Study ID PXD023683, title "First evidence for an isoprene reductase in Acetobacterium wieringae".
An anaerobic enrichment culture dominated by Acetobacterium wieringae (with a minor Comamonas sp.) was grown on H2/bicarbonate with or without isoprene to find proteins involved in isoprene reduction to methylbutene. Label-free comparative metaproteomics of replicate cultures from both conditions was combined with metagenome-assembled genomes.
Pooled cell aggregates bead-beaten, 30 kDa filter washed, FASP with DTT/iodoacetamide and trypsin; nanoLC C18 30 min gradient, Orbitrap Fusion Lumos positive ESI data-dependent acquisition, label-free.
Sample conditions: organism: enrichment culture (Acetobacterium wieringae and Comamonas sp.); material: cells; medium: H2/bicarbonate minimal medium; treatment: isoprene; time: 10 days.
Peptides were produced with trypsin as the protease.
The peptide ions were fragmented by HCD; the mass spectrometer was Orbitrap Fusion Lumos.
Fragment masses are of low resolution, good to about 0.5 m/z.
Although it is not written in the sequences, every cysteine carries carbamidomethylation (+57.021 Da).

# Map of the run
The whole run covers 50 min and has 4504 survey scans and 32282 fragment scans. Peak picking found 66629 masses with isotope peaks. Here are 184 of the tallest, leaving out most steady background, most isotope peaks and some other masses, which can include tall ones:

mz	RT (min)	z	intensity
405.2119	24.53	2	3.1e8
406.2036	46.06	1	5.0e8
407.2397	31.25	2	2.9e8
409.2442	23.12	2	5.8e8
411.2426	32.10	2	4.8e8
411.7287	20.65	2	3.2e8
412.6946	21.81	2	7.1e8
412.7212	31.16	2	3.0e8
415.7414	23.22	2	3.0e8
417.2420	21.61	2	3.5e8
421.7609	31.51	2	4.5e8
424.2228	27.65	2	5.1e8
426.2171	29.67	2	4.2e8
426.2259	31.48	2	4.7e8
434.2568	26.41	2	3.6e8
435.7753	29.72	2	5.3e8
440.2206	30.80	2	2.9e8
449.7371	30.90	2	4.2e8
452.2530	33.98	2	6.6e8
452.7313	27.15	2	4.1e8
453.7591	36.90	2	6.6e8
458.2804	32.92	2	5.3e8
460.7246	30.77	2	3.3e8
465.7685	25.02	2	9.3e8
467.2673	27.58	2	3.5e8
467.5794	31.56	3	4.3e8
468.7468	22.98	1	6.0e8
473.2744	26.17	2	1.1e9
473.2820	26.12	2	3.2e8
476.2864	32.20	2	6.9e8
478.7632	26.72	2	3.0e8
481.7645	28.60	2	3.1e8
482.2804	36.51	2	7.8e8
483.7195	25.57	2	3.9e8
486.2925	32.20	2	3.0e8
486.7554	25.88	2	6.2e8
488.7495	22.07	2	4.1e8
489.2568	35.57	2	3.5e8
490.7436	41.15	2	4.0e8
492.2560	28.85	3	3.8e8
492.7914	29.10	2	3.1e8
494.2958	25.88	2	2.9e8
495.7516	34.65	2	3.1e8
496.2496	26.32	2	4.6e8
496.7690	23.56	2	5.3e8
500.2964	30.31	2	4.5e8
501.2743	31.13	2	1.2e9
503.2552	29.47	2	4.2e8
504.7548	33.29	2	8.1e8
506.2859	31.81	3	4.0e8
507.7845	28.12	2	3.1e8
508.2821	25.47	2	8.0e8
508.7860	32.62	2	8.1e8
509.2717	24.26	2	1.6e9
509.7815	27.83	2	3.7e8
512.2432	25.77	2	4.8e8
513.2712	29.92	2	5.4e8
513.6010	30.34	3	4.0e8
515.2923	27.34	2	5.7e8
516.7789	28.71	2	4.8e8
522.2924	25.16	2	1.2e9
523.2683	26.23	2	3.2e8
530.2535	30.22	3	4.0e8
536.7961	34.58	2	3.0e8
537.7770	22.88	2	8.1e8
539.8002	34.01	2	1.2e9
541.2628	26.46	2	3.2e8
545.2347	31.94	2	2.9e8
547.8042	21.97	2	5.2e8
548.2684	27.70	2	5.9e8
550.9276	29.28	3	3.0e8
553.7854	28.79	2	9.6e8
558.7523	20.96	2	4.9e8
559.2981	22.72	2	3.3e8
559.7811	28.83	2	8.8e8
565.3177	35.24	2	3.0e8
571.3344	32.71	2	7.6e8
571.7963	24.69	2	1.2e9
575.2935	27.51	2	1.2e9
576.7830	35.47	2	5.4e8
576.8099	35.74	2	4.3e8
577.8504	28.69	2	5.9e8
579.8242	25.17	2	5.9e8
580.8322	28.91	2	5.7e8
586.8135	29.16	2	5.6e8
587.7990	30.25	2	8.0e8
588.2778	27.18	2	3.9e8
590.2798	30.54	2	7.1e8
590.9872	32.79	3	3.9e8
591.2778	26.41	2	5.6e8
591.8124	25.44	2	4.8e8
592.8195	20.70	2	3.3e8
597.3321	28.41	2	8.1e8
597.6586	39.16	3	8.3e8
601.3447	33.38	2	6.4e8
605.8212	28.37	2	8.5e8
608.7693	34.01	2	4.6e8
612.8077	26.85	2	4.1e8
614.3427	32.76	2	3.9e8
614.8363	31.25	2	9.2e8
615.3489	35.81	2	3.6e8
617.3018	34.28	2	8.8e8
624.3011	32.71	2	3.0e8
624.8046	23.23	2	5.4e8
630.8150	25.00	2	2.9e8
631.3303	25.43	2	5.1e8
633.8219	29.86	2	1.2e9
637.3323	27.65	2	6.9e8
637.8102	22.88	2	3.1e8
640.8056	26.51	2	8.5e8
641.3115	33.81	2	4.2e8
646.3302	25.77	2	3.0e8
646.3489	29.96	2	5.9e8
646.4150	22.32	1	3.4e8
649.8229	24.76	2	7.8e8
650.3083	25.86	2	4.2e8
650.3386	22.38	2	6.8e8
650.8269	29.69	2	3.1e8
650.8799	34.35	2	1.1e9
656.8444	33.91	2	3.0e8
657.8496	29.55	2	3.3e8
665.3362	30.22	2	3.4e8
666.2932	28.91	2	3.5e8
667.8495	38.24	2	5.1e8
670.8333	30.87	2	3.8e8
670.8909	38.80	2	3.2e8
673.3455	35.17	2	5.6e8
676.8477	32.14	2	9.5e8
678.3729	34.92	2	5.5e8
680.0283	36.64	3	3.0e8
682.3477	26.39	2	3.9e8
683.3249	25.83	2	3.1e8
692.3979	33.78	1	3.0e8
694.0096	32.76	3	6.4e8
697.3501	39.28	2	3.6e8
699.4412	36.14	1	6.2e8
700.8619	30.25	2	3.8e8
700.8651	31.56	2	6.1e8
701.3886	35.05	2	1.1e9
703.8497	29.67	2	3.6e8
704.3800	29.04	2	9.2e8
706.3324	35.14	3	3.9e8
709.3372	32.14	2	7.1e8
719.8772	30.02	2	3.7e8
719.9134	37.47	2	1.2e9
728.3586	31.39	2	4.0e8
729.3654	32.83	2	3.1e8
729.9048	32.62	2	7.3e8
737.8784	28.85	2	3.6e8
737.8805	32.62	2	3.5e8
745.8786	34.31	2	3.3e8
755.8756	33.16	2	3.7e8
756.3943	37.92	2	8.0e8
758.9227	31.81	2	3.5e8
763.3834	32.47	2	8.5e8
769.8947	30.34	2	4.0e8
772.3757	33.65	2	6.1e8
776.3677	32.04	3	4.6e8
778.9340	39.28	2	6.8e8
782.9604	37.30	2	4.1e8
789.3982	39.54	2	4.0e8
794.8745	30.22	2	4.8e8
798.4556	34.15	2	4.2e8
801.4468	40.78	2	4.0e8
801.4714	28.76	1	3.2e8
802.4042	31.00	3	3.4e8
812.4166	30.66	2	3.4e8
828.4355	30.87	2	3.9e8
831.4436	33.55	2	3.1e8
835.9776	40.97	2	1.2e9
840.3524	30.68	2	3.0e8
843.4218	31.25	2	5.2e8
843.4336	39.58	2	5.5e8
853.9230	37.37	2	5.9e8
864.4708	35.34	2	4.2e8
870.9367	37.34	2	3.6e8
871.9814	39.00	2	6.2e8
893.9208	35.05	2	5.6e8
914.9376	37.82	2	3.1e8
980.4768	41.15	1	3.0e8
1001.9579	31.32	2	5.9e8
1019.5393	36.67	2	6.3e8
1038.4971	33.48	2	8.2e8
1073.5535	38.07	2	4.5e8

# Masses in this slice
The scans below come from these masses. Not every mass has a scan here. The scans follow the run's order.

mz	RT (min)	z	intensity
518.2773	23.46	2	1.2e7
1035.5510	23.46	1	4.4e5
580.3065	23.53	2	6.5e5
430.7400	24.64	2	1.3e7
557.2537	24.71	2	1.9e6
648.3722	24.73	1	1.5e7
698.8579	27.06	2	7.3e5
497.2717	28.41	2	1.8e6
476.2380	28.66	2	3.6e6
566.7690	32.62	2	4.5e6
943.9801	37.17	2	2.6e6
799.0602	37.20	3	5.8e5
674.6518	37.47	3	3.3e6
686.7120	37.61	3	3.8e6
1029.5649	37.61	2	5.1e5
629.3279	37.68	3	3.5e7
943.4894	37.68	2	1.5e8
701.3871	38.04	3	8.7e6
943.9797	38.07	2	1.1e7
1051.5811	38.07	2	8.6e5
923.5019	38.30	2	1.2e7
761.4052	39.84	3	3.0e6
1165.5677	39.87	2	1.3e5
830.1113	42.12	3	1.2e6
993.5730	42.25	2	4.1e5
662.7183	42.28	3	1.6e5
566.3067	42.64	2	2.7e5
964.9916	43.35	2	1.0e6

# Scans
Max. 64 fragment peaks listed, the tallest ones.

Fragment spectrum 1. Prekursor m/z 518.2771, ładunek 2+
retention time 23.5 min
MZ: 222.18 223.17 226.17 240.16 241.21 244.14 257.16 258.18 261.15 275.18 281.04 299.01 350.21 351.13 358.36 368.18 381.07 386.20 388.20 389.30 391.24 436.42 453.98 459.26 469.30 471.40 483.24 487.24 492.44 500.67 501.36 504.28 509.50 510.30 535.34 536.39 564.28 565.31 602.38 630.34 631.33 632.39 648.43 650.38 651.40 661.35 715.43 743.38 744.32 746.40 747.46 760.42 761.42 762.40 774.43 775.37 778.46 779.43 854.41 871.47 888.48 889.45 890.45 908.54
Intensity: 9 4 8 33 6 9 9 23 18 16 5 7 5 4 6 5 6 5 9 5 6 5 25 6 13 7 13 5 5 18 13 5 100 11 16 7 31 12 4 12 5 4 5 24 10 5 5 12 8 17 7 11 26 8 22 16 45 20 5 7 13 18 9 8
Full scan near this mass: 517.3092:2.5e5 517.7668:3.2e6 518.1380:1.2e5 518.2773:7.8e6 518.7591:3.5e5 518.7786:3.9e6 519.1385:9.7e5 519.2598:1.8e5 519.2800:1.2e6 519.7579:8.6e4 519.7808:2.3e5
Matched peaks: 275.18 -> y2, 388.20 -> y3, 535.34 -> y4, 650.38 -> y5, 778.46 -> y6, 453.98 -> y7(2+), 258.18 -> b2, 386.20 -> b3, 501.36 -> b4, 648.43 -> b5, 761.42 -> b6, 889.45 -> b7, 257.16 -> y2-H2O, 760.42 -> y6-H2O, 888.48 -> y7-H2O, 240.16 -> b2-H2O, 368.18 -> b3-H2O, 483.24 -> b4-H2O, 630.34 -> b5-H2O, 743.38 -> b6-H2O, 871.47 -> b7-H2O, 358.36 -> a3, 509.50 -> prec-H2O(2+), 536.39 -> y4 M+1, 651.40 -> y5 M+1, 762.40 -> b6 M+1, 779.43 -> y6 M+1, 890.45 -> b7 M+1
Candidates, best first:
1. EKQDFIQK [99%]

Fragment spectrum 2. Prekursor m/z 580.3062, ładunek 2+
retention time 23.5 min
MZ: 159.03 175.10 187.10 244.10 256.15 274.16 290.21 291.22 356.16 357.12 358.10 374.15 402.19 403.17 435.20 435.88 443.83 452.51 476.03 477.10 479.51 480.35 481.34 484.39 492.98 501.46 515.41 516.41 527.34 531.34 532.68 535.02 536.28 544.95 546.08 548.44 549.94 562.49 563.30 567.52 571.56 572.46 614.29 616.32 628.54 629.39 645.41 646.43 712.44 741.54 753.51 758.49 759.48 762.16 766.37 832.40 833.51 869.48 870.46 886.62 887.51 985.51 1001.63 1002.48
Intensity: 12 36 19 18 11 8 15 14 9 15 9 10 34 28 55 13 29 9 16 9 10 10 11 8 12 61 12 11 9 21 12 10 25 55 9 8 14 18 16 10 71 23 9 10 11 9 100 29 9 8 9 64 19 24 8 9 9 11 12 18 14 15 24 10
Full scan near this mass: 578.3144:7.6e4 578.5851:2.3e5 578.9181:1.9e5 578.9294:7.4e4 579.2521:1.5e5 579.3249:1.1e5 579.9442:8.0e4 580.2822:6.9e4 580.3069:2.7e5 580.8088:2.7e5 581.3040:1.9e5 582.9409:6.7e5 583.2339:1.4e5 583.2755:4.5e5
Matched peaks: 175.10 -> y1, 290.21 -> y2, 531.34 -> y4, 645.41 -> y5, 758.49 -> y6, 886.62 -> y7, 443.83 -> y7(2+), 1001.63 -> y8, 501.46 -> y8(2+), 544.95 -> y9(2+), 159.03 -> b2, 274.16 -> b3, 402.19 -> b4, 515.41 -> b5, 870.46 -> b8, 985.51 -> b9, 869.48 -> y7-NH3, 256.15 -> b3-H2O, 374.15 -> a4, 571.56 -> prec-H2O(2+), 646.43 -> y5 M+1, 759.48 -> y6 M+1, 1002.48 -> y8 M+1
Candidates, best first:
1. ASDQINKLDR [99%]

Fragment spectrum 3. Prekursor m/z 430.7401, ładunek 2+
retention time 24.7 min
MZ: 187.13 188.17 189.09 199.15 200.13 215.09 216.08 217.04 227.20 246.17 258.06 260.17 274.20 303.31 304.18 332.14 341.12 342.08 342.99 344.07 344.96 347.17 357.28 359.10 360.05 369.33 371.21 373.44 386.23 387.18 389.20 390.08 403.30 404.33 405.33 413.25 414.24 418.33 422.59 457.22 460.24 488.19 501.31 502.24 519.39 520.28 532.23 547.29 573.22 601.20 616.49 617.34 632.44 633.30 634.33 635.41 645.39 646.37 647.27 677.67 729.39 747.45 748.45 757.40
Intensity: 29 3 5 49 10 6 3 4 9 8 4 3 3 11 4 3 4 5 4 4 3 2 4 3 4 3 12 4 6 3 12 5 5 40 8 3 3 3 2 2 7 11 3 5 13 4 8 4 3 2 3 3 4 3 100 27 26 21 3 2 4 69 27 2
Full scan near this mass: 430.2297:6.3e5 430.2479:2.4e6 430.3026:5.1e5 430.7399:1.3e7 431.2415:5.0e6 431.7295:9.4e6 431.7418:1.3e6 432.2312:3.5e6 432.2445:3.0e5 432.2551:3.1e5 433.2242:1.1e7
Matched peaks: 246.17 -> y2, 303.31 -> y3, 404.33 -> y4, 519.39 -> y5, 634.33 -> y6, 747.45 -> y7, 227.20 -> b2, 457.22 -> b4, 501.31 -> y5-H2O, 729.39 -> y7-H2O, 199.15 -> a2, 405.33 -> y4 M+1, 520.28 -> y5 M+1, 635.41 -> y6 M+1, 748.45 -> y7 M+1
Candidates, best first:
1. IIDDTGVK [95%]

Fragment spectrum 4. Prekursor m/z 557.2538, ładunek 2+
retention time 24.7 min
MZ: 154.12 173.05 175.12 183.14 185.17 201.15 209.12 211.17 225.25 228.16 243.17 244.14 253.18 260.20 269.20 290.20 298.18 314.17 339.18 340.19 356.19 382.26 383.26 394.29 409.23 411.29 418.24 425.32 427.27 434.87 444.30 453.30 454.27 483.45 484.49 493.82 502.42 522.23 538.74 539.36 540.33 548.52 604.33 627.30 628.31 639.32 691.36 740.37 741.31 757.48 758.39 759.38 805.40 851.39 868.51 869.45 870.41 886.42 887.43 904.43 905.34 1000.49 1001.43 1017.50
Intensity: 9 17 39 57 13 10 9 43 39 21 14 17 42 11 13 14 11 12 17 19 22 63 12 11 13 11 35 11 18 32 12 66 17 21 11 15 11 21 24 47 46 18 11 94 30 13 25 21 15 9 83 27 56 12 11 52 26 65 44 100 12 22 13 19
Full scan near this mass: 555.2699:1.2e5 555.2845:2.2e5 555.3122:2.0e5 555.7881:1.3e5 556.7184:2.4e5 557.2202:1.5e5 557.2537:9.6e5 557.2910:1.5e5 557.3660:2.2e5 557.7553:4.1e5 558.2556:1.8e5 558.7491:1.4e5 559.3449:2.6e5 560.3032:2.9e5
Matched peaks: 175.12 -> y1, 290.20 -> y2, 453.30 -> y3, 540.33 -> y4, 627.30 -> y5, 314.17 -> y5(2+), 758.39 -> y6, 886.42 -> y7, 1000.49 -> y8, 228.16 -> b2, 356.19 -> b3, 740.37 -> y6-H2O, 211.17 -> b2-NH3, 339.18 -> b3-NH3, 548.52 -> prec-H2O(2+), 454.27 -> y3 M+1, 628.31 -> y5 M+1, 759.38 -> y6 M+1, 887.43 -> y7 M+1, 1001.43 -> y8 M+1
Candidates, best first:
1. LNQMSSYDR [99%]

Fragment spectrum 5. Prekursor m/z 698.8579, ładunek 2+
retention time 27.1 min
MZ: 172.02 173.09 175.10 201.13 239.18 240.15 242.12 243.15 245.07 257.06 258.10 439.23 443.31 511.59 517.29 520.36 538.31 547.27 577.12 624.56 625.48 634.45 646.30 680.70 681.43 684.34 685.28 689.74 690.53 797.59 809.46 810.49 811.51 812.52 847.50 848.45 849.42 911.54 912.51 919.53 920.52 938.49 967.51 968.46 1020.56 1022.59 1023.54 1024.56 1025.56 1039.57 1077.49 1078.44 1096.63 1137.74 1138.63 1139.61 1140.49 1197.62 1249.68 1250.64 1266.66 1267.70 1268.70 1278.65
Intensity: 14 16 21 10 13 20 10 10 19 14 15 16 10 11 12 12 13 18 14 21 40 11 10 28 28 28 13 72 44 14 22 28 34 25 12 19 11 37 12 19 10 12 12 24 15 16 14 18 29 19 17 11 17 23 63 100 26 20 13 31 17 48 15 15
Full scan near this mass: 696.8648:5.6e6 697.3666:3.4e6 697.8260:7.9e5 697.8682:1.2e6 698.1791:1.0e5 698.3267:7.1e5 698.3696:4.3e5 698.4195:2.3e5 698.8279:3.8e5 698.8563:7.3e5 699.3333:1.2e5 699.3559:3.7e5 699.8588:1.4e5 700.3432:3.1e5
Matched peaks: 547.27 -> y5, 684.34 -> y6, 797.59 -> y7, 911.54 -> y8, 1039.57 -> y9, 520.36 -> y9(2+), 577.12 -> y10(2+), 1267.70 -> y11, 634.45 -> y11(2+), 245.07 -> b2, 1250.64 -> b11, 1022.59 -> y9-NH3, 1249.68 -> y11-H2O, 625.48 -> y11-H2O(2+), 689.74 -> prec-H2O(2+), 685.28 -> y6 M+1, 912.51 -> y8 M+1, 1268.70 -> y11 M+1
Candidates, best first:
1. EDIQNIHAESLK [95%]

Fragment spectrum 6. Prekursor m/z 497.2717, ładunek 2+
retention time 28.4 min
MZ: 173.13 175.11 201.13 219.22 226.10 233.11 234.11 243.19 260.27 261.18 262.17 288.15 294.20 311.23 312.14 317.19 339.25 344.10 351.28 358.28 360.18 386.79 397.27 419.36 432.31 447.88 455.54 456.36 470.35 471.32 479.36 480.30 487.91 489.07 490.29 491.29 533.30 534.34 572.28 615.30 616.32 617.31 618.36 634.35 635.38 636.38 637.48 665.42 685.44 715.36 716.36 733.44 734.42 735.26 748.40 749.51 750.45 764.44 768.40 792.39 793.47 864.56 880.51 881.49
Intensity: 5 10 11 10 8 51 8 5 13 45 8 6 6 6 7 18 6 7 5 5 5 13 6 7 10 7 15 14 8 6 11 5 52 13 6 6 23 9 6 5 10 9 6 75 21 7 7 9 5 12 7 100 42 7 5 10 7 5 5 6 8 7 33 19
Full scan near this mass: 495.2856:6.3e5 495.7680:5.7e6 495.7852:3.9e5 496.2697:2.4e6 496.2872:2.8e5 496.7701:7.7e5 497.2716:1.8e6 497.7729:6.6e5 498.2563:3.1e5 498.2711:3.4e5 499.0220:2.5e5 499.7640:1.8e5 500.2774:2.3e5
Matched peaks: 175.11 -> y1, 317.19 -> y3, 432.31 -> y4, 533.30 -> y5, 634.35 -> y6, 733.44 -> y7, 880.51 -> y8, 261.18 -> b2, 360.18 -> b3, 748.40 -> b7, 616.32 -> y6-H2O, 715.36 -> y7-H2O, 243.19 -> b2-H2O, 233.11 -> a2, 487.91 -> prec-H2O(2+), 534.34 -> y5 M+1, 635.38 -> y6 M+1, 734.42 -> y7 M+1, 881.49 -> y8 M+1
Candidates, best first:
1. IFVTTDAAR [99%]

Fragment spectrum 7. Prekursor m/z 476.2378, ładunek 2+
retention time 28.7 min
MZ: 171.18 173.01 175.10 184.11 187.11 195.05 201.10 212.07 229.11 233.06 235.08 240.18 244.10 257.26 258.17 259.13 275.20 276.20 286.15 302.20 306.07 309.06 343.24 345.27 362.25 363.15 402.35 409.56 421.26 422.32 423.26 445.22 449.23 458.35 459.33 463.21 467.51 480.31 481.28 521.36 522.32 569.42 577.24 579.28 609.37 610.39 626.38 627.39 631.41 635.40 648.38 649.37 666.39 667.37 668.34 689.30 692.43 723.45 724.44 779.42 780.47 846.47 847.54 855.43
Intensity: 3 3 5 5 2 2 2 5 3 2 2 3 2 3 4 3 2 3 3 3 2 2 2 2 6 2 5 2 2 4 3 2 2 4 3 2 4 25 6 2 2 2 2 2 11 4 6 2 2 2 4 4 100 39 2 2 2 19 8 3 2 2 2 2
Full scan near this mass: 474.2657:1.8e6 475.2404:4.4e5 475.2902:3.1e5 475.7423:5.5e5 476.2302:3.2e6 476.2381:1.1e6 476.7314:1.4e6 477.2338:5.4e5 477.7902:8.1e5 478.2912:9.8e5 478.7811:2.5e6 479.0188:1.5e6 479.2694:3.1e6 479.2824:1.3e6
Matched peaks: no ion series assigned
Candidates, best first: no peptide assigned

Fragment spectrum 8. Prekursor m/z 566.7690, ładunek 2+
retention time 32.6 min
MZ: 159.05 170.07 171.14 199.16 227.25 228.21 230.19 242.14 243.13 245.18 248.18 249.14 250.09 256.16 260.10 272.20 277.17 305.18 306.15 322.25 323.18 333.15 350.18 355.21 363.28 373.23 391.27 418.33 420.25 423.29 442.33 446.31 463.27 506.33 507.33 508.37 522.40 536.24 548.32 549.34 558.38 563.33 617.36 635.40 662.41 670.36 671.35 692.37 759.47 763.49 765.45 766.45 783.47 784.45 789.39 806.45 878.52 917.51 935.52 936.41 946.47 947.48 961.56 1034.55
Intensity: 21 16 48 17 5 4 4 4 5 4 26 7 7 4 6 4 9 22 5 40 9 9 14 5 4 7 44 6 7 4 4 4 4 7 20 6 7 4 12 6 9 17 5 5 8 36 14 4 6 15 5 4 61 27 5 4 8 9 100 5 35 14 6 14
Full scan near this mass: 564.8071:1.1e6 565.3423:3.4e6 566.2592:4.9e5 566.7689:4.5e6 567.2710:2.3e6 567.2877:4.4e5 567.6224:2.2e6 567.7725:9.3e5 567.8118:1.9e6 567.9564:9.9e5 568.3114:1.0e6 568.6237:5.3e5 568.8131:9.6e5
Matched peaks: 248.18 -> y2, 363.28 -> y3, 420.25 -> y4, 507.33 -> y5, 670.36 -> y6, 783.47 -> y7, 946.47 -> y8, 350.18 -> b2, 463.27 -> b3, 230.19 -> y2-H2O, 765.45 -> y7-H2O, 333.15 -> b2-NH3, 322.25 -> a2, 508.37 -> y5 M+1, 671.35 -> y6 M+1, 784.45 -> y7 M+1, 947.48 -> y8 M+1
Candidates, best first:
1. WYLYSGDTK [99%]

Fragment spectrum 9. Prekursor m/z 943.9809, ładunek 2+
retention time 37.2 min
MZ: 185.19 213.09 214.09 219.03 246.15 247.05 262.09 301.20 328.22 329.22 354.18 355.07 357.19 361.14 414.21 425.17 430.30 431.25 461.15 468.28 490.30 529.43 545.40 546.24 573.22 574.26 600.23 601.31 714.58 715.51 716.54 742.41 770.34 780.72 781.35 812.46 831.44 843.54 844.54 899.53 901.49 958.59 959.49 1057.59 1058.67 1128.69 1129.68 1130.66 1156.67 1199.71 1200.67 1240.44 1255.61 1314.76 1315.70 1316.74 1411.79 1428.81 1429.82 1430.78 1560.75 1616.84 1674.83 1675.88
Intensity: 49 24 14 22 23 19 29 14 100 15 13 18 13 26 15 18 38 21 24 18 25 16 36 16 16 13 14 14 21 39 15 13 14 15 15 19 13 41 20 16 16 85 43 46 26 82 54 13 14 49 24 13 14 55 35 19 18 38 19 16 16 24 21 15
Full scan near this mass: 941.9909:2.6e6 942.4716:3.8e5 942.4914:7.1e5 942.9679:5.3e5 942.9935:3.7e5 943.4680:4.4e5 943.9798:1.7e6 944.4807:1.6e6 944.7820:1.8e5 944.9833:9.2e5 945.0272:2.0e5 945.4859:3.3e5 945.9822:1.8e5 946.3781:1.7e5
Matched peaks: 246.15 -> y2, 430.30 -> y4, 545.40 -> y5, 715.51 -> y7, 843.54 -> y8, 958.59 -> y9, 1057.59 -> y10, 529.43 -> y10(2+), 1128.69 -> y11, 1199.71 -> y12, 1314.76 -> y13, 1428.81 -> y14, 780.72 -> y15(2+), 1674.83 -> y16, 213.09 -> b2, 328.22 -> b3, 573.22 -> b5, 1411.79 -> y14-NH3, 742.41 -> b7-NH3, 812.46 -> b8-H2O, 185.19 -> a2, 901.49 -> a9, 546.24 -> y5 M+1, 716.54 -> y7 M+1, 844.54 -> y8 M+1, 959.49 -> y9 M+1, 1058.67 -> y10 M+1, 1129.68 -> y11 M+1, 1200.67 -> y12 M+1, 1315.70 -> y13 M+1, 1429.82 -> y14 M+1, 1675.88 -> y16 M+1
Candidates, best first:
1. IVDMNN[+0.9840]AAVDQGIDALVK [65%]
2. IVDMN[+0.9840]NAAVDQGIDALVK [25%]

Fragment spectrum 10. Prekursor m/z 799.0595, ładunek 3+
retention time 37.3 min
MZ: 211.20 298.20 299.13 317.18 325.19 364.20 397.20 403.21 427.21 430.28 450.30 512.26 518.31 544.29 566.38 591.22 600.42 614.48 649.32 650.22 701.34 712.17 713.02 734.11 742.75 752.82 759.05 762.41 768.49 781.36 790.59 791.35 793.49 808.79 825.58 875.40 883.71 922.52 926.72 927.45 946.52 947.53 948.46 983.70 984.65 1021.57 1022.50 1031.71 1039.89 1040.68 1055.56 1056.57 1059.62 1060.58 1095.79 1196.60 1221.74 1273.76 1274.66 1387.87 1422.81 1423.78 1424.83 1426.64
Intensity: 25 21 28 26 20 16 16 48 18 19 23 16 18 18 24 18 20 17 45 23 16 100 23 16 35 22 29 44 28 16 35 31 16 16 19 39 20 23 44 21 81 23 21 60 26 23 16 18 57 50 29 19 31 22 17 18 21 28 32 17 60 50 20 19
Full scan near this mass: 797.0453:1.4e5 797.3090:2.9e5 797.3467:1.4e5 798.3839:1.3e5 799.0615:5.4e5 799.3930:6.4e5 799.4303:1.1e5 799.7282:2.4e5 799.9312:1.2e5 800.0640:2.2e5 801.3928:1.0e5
Matched peaks: 403.21 -> y4, 518.31 -> y5, 649.32 -> y6, 325.19 -> y6(2+), 762.41 -> y7, 875.40 -> y8, 946.52 -> y9, 1059.62 -> y10, 1196.60 -> y11, 1422.81 -> y13, 712.17 -> y13(2+), 768.49 -> y14(2+), 825.58 -> y15(2+), 926.72 -> y17(2+), 983.70 -> y18(2+), 1039.89 -> y19(2+), 317.18 -> b3, 430.28 -> b4, 544.29 -> b5, 600.42 -> b11(2+), 299.13 -> b3-H2O, 793.49 -> prec-H2O(3+), 650.22 -> y6 M+1, 947.53 -> y9 M+1, 1060.58 -> y10 M+1, 1423.78 -> y13 M+1
Candidates, best first:
1. TSQLNSDNLPEHIAIIMDGNGR [99%]

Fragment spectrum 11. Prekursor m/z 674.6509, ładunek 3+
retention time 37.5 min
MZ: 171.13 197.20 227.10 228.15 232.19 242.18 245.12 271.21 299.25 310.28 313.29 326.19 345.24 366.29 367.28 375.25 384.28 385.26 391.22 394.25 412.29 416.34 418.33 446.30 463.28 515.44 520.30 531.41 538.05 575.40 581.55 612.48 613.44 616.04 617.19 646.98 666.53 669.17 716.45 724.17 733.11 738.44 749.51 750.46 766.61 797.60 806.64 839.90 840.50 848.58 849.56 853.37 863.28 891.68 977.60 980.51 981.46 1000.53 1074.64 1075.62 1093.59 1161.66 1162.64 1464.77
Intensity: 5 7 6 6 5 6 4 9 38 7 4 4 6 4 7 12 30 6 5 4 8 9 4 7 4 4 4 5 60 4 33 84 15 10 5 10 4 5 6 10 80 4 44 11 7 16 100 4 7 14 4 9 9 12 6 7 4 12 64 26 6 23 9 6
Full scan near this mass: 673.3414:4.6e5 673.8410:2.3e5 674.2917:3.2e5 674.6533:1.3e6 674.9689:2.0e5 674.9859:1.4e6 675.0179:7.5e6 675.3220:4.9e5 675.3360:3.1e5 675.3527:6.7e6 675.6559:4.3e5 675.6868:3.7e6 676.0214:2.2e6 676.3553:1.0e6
Matched peaks: no ion series assigned
Candidates, best first: unknown

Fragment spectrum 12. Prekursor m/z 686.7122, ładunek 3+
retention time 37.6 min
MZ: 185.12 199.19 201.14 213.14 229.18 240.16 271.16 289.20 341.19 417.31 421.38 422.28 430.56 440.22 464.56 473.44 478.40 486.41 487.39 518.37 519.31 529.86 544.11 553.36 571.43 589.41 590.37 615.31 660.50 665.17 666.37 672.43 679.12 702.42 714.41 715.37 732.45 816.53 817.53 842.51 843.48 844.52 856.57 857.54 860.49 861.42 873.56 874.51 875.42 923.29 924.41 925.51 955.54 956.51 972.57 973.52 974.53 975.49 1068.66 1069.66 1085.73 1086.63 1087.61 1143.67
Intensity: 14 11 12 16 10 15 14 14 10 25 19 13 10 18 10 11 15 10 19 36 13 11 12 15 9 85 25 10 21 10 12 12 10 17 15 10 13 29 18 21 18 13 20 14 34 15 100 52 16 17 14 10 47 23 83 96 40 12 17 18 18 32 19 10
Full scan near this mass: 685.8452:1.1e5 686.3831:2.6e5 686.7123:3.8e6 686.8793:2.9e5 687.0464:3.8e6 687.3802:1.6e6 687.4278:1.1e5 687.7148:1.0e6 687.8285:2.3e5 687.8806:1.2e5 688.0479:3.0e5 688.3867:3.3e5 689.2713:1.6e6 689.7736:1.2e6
Matched peaks: 289.20 -> y3, 417.31 -> y5, 589.41 -> y7, 702.42 -> y8, 816.53 -> y9, 873.56 -> y10, 972.57 -> y11, 1085.73 -> y12, 421.38 -> b3, 732.45 -> b6, 860.49 -> b7, 973.52 -> b8, 1086.63 -> b9, 544.11 -> b9(2+), 679.12 -> b12(2+), 571.43 -> y7-H2O, 240.16 -> b2-H2O, 615.31 -> b5-H2O, 714.41 -> b6-H2O, 842.51 -> b7-H2O, 1069.66 -> b9-NH3, 518.37 -> y6 or b4, 955.54 -> b8-H2O or y11-NH3, 1068.66 -> b9-H2O or y12-NH3, 590.37 -> y7 M+1, 817.53 -> y9 M+1, 861.42 -> b7 M+1, 874.51 -> y10 M+1, 974.53 -> b8 M+1, 1087.61 -> b9 M+1
Candidates, best first:
1. EKYPDVQLIVGNIATGAAAK [99%]

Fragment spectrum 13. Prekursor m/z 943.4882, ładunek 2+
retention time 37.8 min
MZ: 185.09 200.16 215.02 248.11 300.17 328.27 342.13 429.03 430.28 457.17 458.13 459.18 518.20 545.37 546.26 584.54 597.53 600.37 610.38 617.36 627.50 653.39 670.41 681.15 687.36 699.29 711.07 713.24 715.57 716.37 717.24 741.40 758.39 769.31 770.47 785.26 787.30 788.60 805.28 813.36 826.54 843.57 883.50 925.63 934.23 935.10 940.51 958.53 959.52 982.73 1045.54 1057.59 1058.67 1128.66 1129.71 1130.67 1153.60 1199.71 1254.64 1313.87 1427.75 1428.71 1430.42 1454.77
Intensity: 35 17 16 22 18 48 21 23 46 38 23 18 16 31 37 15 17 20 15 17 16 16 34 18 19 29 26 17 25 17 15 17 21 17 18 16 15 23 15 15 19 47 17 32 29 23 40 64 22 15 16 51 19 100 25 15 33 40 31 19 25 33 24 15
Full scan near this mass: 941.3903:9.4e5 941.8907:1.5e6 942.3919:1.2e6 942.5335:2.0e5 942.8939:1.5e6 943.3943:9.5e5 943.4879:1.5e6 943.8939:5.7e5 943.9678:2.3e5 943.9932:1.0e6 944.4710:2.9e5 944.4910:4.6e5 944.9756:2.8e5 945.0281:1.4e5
Matched peaks: 430.28 -> y4, 545.37 -> y5, 715.57 -> y7, 843.57 -> y8, 958.53 -> y9, 1057.59 -> y10, 1128.66 -> y11, 1199.71 -> y12, 600.37 -> y12(2+), 1313.87 -> y13, 1427.75 -> y14, 328.27 -> b3, 687.36 -> b6, 758.39 -> b7, 826.54 -> y8-NH3, 670.41 -> b6-NH3, 741.40 -> b7-NH3, 1153.60 -> b11-H2O, 185.09 -> a2, 300.17 -> a3, 959.52 -> y9 M+1, 1058.67 -> y10 M+1, 1129.71 -> y11 M+1
Candidates, best first:
1. IVDMNNAAVDQGIDALVK [99%]

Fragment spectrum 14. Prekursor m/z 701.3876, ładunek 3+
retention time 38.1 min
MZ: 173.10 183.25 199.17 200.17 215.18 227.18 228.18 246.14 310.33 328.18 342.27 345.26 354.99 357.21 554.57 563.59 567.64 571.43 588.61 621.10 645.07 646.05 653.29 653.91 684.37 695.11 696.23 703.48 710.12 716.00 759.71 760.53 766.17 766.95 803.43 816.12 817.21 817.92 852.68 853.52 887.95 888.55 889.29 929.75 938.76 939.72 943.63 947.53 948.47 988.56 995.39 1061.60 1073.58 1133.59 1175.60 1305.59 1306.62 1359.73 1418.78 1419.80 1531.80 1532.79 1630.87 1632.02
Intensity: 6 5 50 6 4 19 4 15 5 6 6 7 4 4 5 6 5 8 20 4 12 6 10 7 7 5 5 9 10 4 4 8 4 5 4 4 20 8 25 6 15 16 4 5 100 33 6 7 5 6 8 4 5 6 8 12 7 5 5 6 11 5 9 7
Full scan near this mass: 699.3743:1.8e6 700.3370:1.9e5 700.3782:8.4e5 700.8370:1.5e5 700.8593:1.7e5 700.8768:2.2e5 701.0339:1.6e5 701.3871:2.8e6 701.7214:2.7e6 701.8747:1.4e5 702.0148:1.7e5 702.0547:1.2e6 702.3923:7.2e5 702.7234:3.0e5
Matched peaks: 246.14 -> y2, 345.26 -> y3, 173.10 -> y3(2+), 571.43 -> y5, 1175.60 -> y10, 588.61 -> y10(2+), 703.48 -> y12(2+), 817.21 -> y14(2+), 852.68 -> y15(2+), 887.95 -> y16(2+), 938.76 -> y17(2+), 227.18 -> b2, 1359.73 -> b12, 1531.80 -> b14, 199.17 -> a2, 1532.79 -> b14 M+1
Candidates, best first:
1. LITAANLDDFREGDILVVK [99%]

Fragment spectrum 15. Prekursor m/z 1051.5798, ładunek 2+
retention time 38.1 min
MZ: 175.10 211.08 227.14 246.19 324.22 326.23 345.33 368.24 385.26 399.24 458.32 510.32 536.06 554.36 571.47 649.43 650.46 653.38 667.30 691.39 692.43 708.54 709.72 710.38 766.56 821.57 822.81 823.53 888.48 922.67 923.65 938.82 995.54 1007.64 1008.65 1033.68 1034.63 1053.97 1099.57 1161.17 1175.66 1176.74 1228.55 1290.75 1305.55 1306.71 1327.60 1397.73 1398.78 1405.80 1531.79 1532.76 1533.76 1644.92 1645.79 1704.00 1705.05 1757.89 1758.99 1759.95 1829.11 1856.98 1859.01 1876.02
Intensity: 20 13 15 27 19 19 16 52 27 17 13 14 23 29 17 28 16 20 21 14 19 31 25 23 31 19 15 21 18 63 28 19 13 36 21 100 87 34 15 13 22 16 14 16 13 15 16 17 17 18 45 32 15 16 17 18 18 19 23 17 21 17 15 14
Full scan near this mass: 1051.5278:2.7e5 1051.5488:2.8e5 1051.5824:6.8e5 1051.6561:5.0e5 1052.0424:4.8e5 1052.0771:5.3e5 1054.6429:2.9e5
Same neutral mass as scan 14, in a different charge state and at about the same time. Shared peaks include scan 14's b2, b14, y2, y3, y5, y10 and y17(2+).
Matched peaks: 246.19 -> y2, 345.33 -> y3, 458.32 -> y4, 571.47 -> y5, 1175.66 -> y10, 1290.75 -> y11, 1405.80 -> y12, 1704.00 -> y15, 1876.02 -> y17, 938.82 -> y17(2+), 227.14 -> b2, 399.24 -> b4, 1531.79 -> b14, 766.56 -> b14(2+), 1644.92 -> b15, 1757.89 -> b16, 1856.98 -> b17, 554.36 -> y5-NH3, 1859.01 -> y17-NH3, 1176.74 -> y10 M+1, 1532.76 -> b14 M+1, 1645.79 -> b15 M+1, 1705.05 -> y15 M+1, 1758.99 -> b16 M+1
Candidates, best first:
1. LITAANLDDFREGDILVVK [99%]

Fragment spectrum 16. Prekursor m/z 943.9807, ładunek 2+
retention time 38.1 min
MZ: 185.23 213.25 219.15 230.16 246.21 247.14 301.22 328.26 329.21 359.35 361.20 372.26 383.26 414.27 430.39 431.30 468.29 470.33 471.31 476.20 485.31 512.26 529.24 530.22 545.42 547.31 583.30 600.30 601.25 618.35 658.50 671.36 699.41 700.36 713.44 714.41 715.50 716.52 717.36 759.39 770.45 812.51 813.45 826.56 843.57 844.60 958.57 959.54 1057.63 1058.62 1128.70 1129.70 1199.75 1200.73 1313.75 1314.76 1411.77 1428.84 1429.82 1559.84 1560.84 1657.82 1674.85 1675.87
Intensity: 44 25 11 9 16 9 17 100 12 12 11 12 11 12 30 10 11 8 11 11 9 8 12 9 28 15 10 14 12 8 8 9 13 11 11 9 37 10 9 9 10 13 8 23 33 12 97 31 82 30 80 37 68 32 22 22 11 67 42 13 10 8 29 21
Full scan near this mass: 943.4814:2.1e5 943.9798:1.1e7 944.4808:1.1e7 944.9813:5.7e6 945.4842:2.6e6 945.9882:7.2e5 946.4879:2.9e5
Compared with scan 13, the neutral mass is about 0.98 Da heavier. The peaks in common include scan 13's y4, y5, y7, y8, y9, y10, y11 and y12.
Matched peaks: 246.21 -> y2, 359.35 -> y3, 430.39 -> y4, 545.42 -> y5, 658.50 -> y6, 715.50 -> y7, 843.57 -> y8, 958.57 -> y9, 1057.63 -> y10, 1128.70 -> y11, 1199.75 -> y12, 1314.76 -> y13, 1428.84 -> y14, 1559.84 -> y15, 1674.85 -> y16, 213.25 -> b2, 328.26 -> b3, 759.39 -> b7, 826.56 -> y8-NH3, 1411.77 -> y14-NH3, 1657.82 -> y16-NH3, 671.36 -> b6-NH3, 812.51 -> b8-H2O, 185.23 -> a2, 716.52 -> y7 M+1, 844.60 -> y8 M+1, 959.54 -> y9 M+1, 1058.62 -> y10 M+1, 1129.70 -> y11 M+1, 1200.73 -> y12 M+1, 1429.82 -> y14 M+1, 1560.84 -> y15 M+1, 1675.87 -> y16 M+1
Candidates, best first:
1. IVDMNN[+0.9840]AAVDQGIDALVK [55%]
2. IVDMN[+0.9840]NAAVDQGIDALVK [40%]

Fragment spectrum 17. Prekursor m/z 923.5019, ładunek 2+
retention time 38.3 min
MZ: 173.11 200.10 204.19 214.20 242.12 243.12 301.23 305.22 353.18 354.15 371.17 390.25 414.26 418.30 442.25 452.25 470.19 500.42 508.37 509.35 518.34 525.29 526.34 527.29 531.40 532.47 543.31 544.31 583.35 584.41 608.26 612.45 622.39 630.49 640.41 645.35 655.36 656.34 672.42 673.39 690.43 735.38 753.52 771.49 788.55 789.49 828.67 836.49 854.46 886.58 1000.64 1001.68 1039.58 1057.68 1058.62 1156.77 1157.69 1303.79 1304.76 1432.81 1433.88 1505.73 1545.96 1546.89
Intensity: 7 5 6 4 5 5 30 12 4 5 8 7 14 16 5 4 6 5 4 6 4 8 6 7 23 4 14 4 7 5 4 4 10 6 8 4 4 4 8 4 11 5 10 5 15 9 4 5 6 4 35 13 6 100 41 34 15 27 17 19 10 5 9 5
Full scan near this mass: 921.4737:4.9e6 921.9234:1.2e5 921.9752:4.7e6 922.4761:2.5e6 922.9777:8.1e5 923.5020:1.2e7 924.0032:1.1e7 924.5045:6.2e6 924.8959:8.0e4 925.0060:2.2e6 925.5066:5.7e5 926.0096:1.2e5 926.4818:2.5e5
Matched peaks: 204.19 -> y2, 305.22 -> y3, 418.30 -> y4, 531.40 -> y5, 630.49 -> y6, 788.55 -> y8, 452.25 -> y9(2+), 1000.64 -> y10, 1057.68 -> y11, 1156.77 -> y12, 1303.79 -> y13, 1432.81 -> y14, 1545.96 -> y15, 173.11 -> b2, 301.23 -> b3, 414.26 -> b4, 543.31 -> b5, 690.43 -> b6, 789.49 -> b7, 612.45 -> y6-H2O, 886.58 -> y9-NH3, 1039.58 -> y11-H2O, 525.29 -> b5-H2O, 672.42 -> b6-H2O, 532.47 -> y5 M+1, 544.31 -> b5 M+1, 1001.68 -> y10 M+1, 1157.69 -> y12 M+1, 1304.76 -> y13 M+1, 1433.88 -> y14 M+1, 1546.89 -> y15 M+1
Candidates, best first:
1. TAQLEFVGPDGTVILTGK [99%]

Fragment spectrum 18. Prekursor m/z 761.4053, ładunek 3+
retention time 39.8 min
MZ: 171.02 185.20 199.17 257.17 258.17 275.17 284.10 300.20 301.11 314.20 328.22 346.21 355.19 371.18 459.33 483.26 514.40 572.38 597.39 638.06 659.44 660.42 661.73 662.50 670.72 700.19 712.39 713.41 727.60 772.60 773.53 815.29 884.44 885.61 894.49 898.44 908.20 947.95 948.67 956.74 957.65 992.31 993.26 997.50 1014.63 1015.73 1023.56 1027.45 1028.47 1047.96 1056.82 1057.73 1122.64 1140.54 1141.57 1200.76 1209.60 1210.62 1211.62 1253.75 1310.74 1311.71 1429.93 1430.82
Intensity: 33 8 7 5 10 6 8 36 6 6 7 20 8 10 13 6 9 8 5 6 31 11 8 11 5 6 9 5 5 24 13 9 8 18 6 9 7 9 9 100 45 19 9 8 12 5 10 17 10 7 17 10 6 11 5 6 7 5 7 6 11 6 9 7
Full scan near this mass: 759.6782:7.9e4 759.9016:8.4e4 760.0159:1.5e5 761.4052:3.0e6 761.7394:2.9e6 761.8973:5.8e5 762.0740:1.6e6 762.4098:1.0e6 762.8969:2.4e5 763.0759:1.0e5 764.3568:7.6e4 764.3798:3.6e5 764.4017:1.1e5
Matched peaks: 275.17 -> y2, 346.21 -> y3, 459.33 -> y4, 572.38 -> y5, 659.44 -> y6, 772.60 -> y7, 885.61 -> y8, 1014.63 -> y9, 1200.76 -> y10, 1429.93 -> y12, 815.29 -> y14(2+), 908.20 -> y16(2+), 956.74 -> y17(2+), 638.06 -> y17(3+), 992.31 -> y18(2+), 661.73 -> y18(3+), 1056.82 -> y19(2+), 171.02 -> b2, 300.20 -> b3, 371.18 -> b4, 257.17 -> y2-H2O, 258.17 -> y2-NH3, 328.22 -> y3-H2O, 660.42 -> y6 M+1, 773.53 -> y7 M+1, 1015.73 -> y9 M+1, 1430.82 -> y12 M+1
Candidates, best first:
1. AVEAPGEAKNDWEIISLIAQK [99%]

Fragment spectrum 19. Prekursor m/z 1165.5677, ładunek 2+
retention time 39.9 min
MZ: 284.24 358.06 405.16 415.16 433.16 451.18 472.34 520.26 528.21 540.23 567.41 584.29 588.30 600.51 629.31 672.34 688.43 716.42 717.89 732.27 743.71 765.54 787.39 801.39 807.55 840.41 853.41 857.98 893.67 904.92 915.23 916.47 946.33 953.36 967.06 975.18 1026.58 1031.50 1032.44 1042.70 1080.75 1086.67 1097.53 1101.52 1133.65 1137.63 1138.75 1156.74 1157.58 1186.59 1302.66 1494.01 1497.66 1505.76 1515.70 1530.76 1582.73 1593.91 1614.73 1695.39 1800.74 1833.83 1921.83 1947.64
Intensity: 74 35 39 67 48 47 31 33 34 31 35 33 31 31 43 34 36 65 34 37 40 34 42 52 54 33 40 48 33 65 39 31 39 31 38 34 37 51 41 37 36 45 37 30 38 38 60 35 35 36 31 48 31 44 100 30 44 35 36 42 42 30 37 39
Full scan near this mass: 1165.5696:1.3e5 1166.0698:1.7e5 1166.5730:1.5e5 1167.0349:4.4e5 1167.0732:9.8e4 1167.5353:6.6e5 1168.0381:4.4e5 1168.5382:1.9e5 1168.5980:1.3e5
Matched peaks: 358.06 -> y3, 415.16 -> y4, 528.21 -> y5, 629.31 -> y6, 787.39 -> y8, 916.47 -> y9, 1031.50 -> y10, 672.34 -> y13(2+), 1515.70 -> y15, 1614.73 -> y16, 1800.74 -> y18, 284.24 -> b3, 1186.59 -> b12, 1097.53 -> b11-H2O, 688.43 -> a7, 716.42 -> b7 or y7, 1156.74 -> prec-H2O(2+), 1032.44 -> y10 M+1
Candidates, best first:
1. AIVVFGEVGDQAIDEASTLGTTH [90%]

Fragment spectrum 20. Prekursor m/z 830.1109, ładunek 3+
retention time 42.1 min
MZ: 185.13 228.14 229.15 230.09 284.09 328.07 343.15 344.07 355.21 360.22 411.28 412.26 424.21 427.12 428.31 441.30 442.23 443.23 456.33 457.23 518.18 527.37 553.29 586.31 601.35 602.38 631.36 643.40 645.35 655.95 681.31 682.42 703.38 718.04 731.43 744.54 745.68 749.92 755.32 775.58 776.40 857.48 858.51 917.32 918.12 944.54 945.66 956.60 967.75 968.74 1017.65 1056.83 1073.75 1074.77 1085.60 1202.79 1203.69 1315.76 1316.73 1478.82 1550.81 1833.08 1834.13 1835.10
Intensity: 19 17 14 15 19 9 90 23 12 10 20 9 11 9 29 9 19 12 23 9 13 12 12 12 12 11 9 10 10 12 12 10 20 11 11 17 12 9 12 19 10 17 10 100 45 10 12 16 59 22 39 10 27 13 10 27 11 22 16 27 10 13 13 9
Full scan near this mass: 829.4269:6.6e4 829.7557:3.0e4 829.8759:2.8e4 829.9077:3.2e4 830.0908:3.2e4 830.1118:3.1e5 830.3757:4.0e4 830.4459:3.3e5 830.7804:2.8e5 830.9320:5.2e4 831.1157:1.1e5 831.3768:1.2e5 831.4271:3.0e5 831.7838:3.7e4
Matched peaks: 360.22 -> y3, 602.38 -> y5, 703.38 -> y6, 1202.79 -> y10, 1315.76 -> y11, 1478.82 -> y12, 775.58 -> y13(2+), 1833.08 -> y16, 917.32 -> y16(2+), 967.75 -> y17(2+), 228.14 -> b2, 343.15 -> b3, 527.37 -> a5, 456.33 -> b4 or y4-NH3, 1073.75 -> y19(2+) or y9, 1203.69 -> y10 M+1, 1316.73 -> y11 M+1, 1834.13 -> y16 M+1
Candidates, best first:
1. INDIVTPADAYLEELKTELNVK [99%]

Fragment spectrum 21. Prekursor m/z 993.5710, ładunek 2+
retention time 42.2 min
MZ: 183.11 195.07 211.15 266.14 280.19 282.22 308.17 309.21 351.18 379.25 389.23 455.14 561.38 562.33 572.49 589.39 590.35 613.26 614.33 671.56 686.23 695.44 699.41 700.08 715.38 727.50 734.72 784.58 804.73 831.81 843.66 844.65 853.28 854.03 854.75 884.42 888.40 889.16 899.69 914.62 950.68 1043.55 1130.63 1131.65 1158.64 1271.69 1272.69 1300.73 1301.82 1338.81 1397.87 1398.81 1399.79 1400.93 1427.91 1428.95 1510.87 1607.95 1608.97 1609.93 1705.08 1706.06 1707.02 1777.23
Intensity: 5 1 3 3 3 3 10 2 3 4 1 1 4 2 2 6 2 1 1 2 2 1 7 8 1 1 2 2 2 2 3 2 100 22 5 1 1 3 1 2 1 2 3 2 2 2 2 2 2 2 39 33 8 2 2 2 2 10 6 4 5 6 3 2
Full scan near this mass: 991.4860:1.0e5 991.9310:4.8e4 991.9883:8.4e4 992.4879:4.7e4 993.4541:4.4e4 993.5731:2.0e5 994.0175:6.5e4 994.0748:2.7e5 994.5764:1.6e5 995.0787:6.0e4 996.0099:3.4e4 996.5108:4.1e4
Matched peaks: 389.23 -> y3, 843.66 -> y7, 914.62 -> y8, 1130.63 -> y10, 1300.73 -> y12, 1397.87 -> y13, 699.41 -> y13(2+), 1510.87 -> y14, 1607.95 -> y15, 804.73 -> y15(2+), 1705.08 -> y16, 853.28 -> y16(2+), 211.15 -> b2, 282.22 -> b3, 379.25 -> b4, 589.39 -> b6, 1271.69 -> b13, 183.11 -> a2, 351.18 -> a4, 561.38 -> a6, 590.35 -> b6 M+1, 1131.65 -> y10 M+1, 1272.69 -> b13 M+1, 1301.82 -> y12 M+1, 1398.81 -> y13 M+1, 1608.97 -> y15 M+1, 1706.06 -> y16 M+1
Candidates, best first:
1. PIAPPIPGLSEAQNVLTLR [99%]

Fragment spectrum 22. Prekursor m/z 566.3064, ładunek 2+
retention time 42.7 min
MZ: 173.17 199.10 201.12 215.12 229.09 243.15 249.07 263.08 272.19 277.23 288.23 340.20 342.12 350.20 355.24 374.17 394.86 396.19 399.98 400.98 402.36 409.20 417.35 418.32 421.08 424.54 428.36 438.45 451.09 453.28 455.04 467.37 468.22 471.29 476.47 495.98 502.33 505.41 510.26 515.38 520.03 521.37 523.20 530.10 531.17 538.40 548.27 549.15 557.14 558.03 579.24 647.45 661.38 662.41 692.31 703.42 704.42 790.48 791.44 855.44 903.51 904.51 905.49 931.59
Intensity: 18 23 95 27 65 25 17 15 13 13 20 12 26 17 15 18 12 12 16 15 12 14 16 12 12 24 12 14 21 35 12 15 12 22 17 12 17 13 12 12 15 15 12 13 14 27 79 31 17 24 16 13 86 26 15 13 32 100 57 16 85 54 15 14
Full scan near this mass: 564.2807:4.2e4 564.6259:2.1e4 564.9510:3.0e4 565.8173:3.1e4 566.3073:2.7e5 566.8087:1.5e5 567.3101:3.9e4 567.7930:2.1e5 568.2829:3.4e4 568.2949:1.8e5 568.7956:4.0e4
Matched peaks: 288.23 -> y2, 417.35 -> y3, 548.27 -> y4, 661.38 -> y5, 790.48 -> y6, 903.51 -> y7, 229.09 -> b2, 342.12 -> b3, 471.29 -> b4, 453.28 -> b4-H2O, 201.12 -> a2, 549.15 -> y4 M+1, 662.41 -> y5 M+1, 791.44 -> y6 M+1, 904.51 -> y7 M+1
Candidates, best first:
1. DLLELMEIR [99%]

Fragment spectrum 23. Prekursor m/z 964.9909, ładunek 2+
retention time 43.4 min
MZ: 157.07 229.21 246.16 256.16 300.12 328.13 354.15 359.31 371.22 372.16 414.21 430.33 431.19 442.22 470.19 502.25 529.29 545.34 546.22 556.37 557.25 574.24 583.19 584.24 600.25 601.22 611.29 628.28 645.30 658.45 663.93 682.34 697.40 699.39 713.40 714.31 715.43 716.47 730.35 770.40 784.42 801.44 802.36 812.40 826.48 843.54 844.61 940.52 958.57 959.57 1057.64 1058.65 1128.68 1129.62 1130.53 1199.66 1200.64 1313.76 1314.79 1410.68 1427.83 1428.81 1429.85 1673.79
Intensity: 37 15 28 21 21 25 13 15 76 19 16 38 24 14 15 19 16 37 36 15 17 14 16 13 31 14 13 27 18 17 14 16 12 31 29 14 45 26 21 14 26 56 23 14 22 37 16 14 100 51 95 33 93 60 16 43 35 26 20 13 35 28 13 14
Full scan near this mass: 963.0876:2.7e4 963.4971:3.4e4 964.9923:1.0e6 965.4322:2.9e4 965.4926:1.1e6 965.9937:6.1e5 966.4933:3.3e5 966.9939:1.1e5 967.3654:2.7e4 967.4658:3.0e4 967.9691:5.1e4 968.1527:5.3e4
Compared with scan 13, this peptide measures about 43.01 Da heavier. Recurring here: that scan's y8, y9, y10, y11, y12, y12(2+), y13 and y14. Shifted by that mass: that scan's b3 to 371.22, b6 to 730.35, b7 to 801.44.
Matched peaks: 246.16 -> y2, 359.31 -> y3, 430.33 -> y4, 545.34 -> y5, 658.45 -> y6, 715.43 -> y7, 843.54 -> y8, 958.57 -> y9, 1057.64 -> y10, 529.29 -> y10(2+), 1128.68 -> y11, 1199.66 -> y12, 600.25 -> y12(2+), 1313.76 -> y13, 1427.83 -> y14, 1673.79 -> y16, 157.07 -> b1, 256.16 -> b2, 371.22 -> b3, 502.25 -> b4, 730.35 -> b6, 801.44 -> b7, 229.21 -> y2-NH3, 697.40 -> y7-H2O, 826.48 -> y8-NH3, 940.52 -> y9-H2O, 1410.68 -> y14-NH3, 713.40 -> b6-NH3, 784.42 -> b7-NH3, 372.16 -> b3 M+1, 714.31 -> b6-NH3 M+1, 716.47 -> y7 M+1, 802.36 -> b7 M+1, 844.61 -> y8 M+1, 959.57 -> y9 M+1, 1058.65 -> y10 M+1, 1129.62 -> y11 M+1, 1200.64 -> y12 M+1, 1314.79 -> y13 M+1, 1428.81 -> y14 M+1
Candidates, best first:
1. [+43.0058]-IVDMNNAAVDQGIDALVK [80%]
2. anything else [20%]

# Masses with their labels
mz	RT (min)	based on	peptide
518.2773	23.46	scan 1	EKQDFIQK
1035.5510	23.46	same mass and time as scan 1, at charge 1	EKQDFIQK
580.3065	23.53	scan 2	ASDQINKLDR
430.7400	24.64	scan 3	IIDDTGVK
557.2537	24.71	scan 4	LNQMSSYDR
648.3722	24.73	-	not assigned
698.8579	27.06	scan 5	EDIQNIHAESLK
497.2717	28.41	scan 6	IFVTTDAAR
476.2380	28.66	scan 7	not assigned
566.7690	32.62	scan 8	WYLYSGDTK
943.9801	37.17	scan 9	IVDMNN[+0.9840]AAVDQGIDALVK (site uncertain)
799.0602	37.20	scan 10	TSQLNSDNLPEHIAIIMDGNGR
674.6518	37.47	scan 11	not assigned
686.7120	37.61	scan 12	EKYPDVQLIVGNIATGAAAK
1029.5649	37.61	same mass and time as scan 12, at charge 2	EKYPDVQLIVGNIATGAAAK
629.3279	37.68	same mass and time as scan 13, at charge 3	IVDMNNAAVDQGIDALVK
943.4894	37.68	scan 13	IVDMNNAAVDQGIDALVK
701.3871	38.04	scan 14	LITAANLDDFREGDILVVK
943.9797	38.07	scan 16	IVDMNN[+0.9840]AAVDQGIDALVK (site uncertain)
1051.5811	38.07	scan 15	LITAANLDDFREGDILVVK
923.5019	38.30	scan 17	TAQLEFVGPDGTVILTGK
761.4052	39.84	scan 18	AVEAPGEAKNDWEIISLIAQK
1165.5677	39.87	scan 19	AIVVFGEVGDQAIDEASTLGTTH
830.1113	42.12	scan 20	INDIVTPADAYLEELKTELNVK
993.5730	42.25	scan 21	PIAPPIPGLSEAQNVLTLR
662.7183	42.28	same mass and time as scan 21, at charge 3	PIAPPIPGLSEAQNVLTLR
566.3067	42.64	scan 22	DLLELMEIR
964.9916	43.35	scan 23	[+43.0058]-IVDMNNAAVDQGIDALVK (uncertain)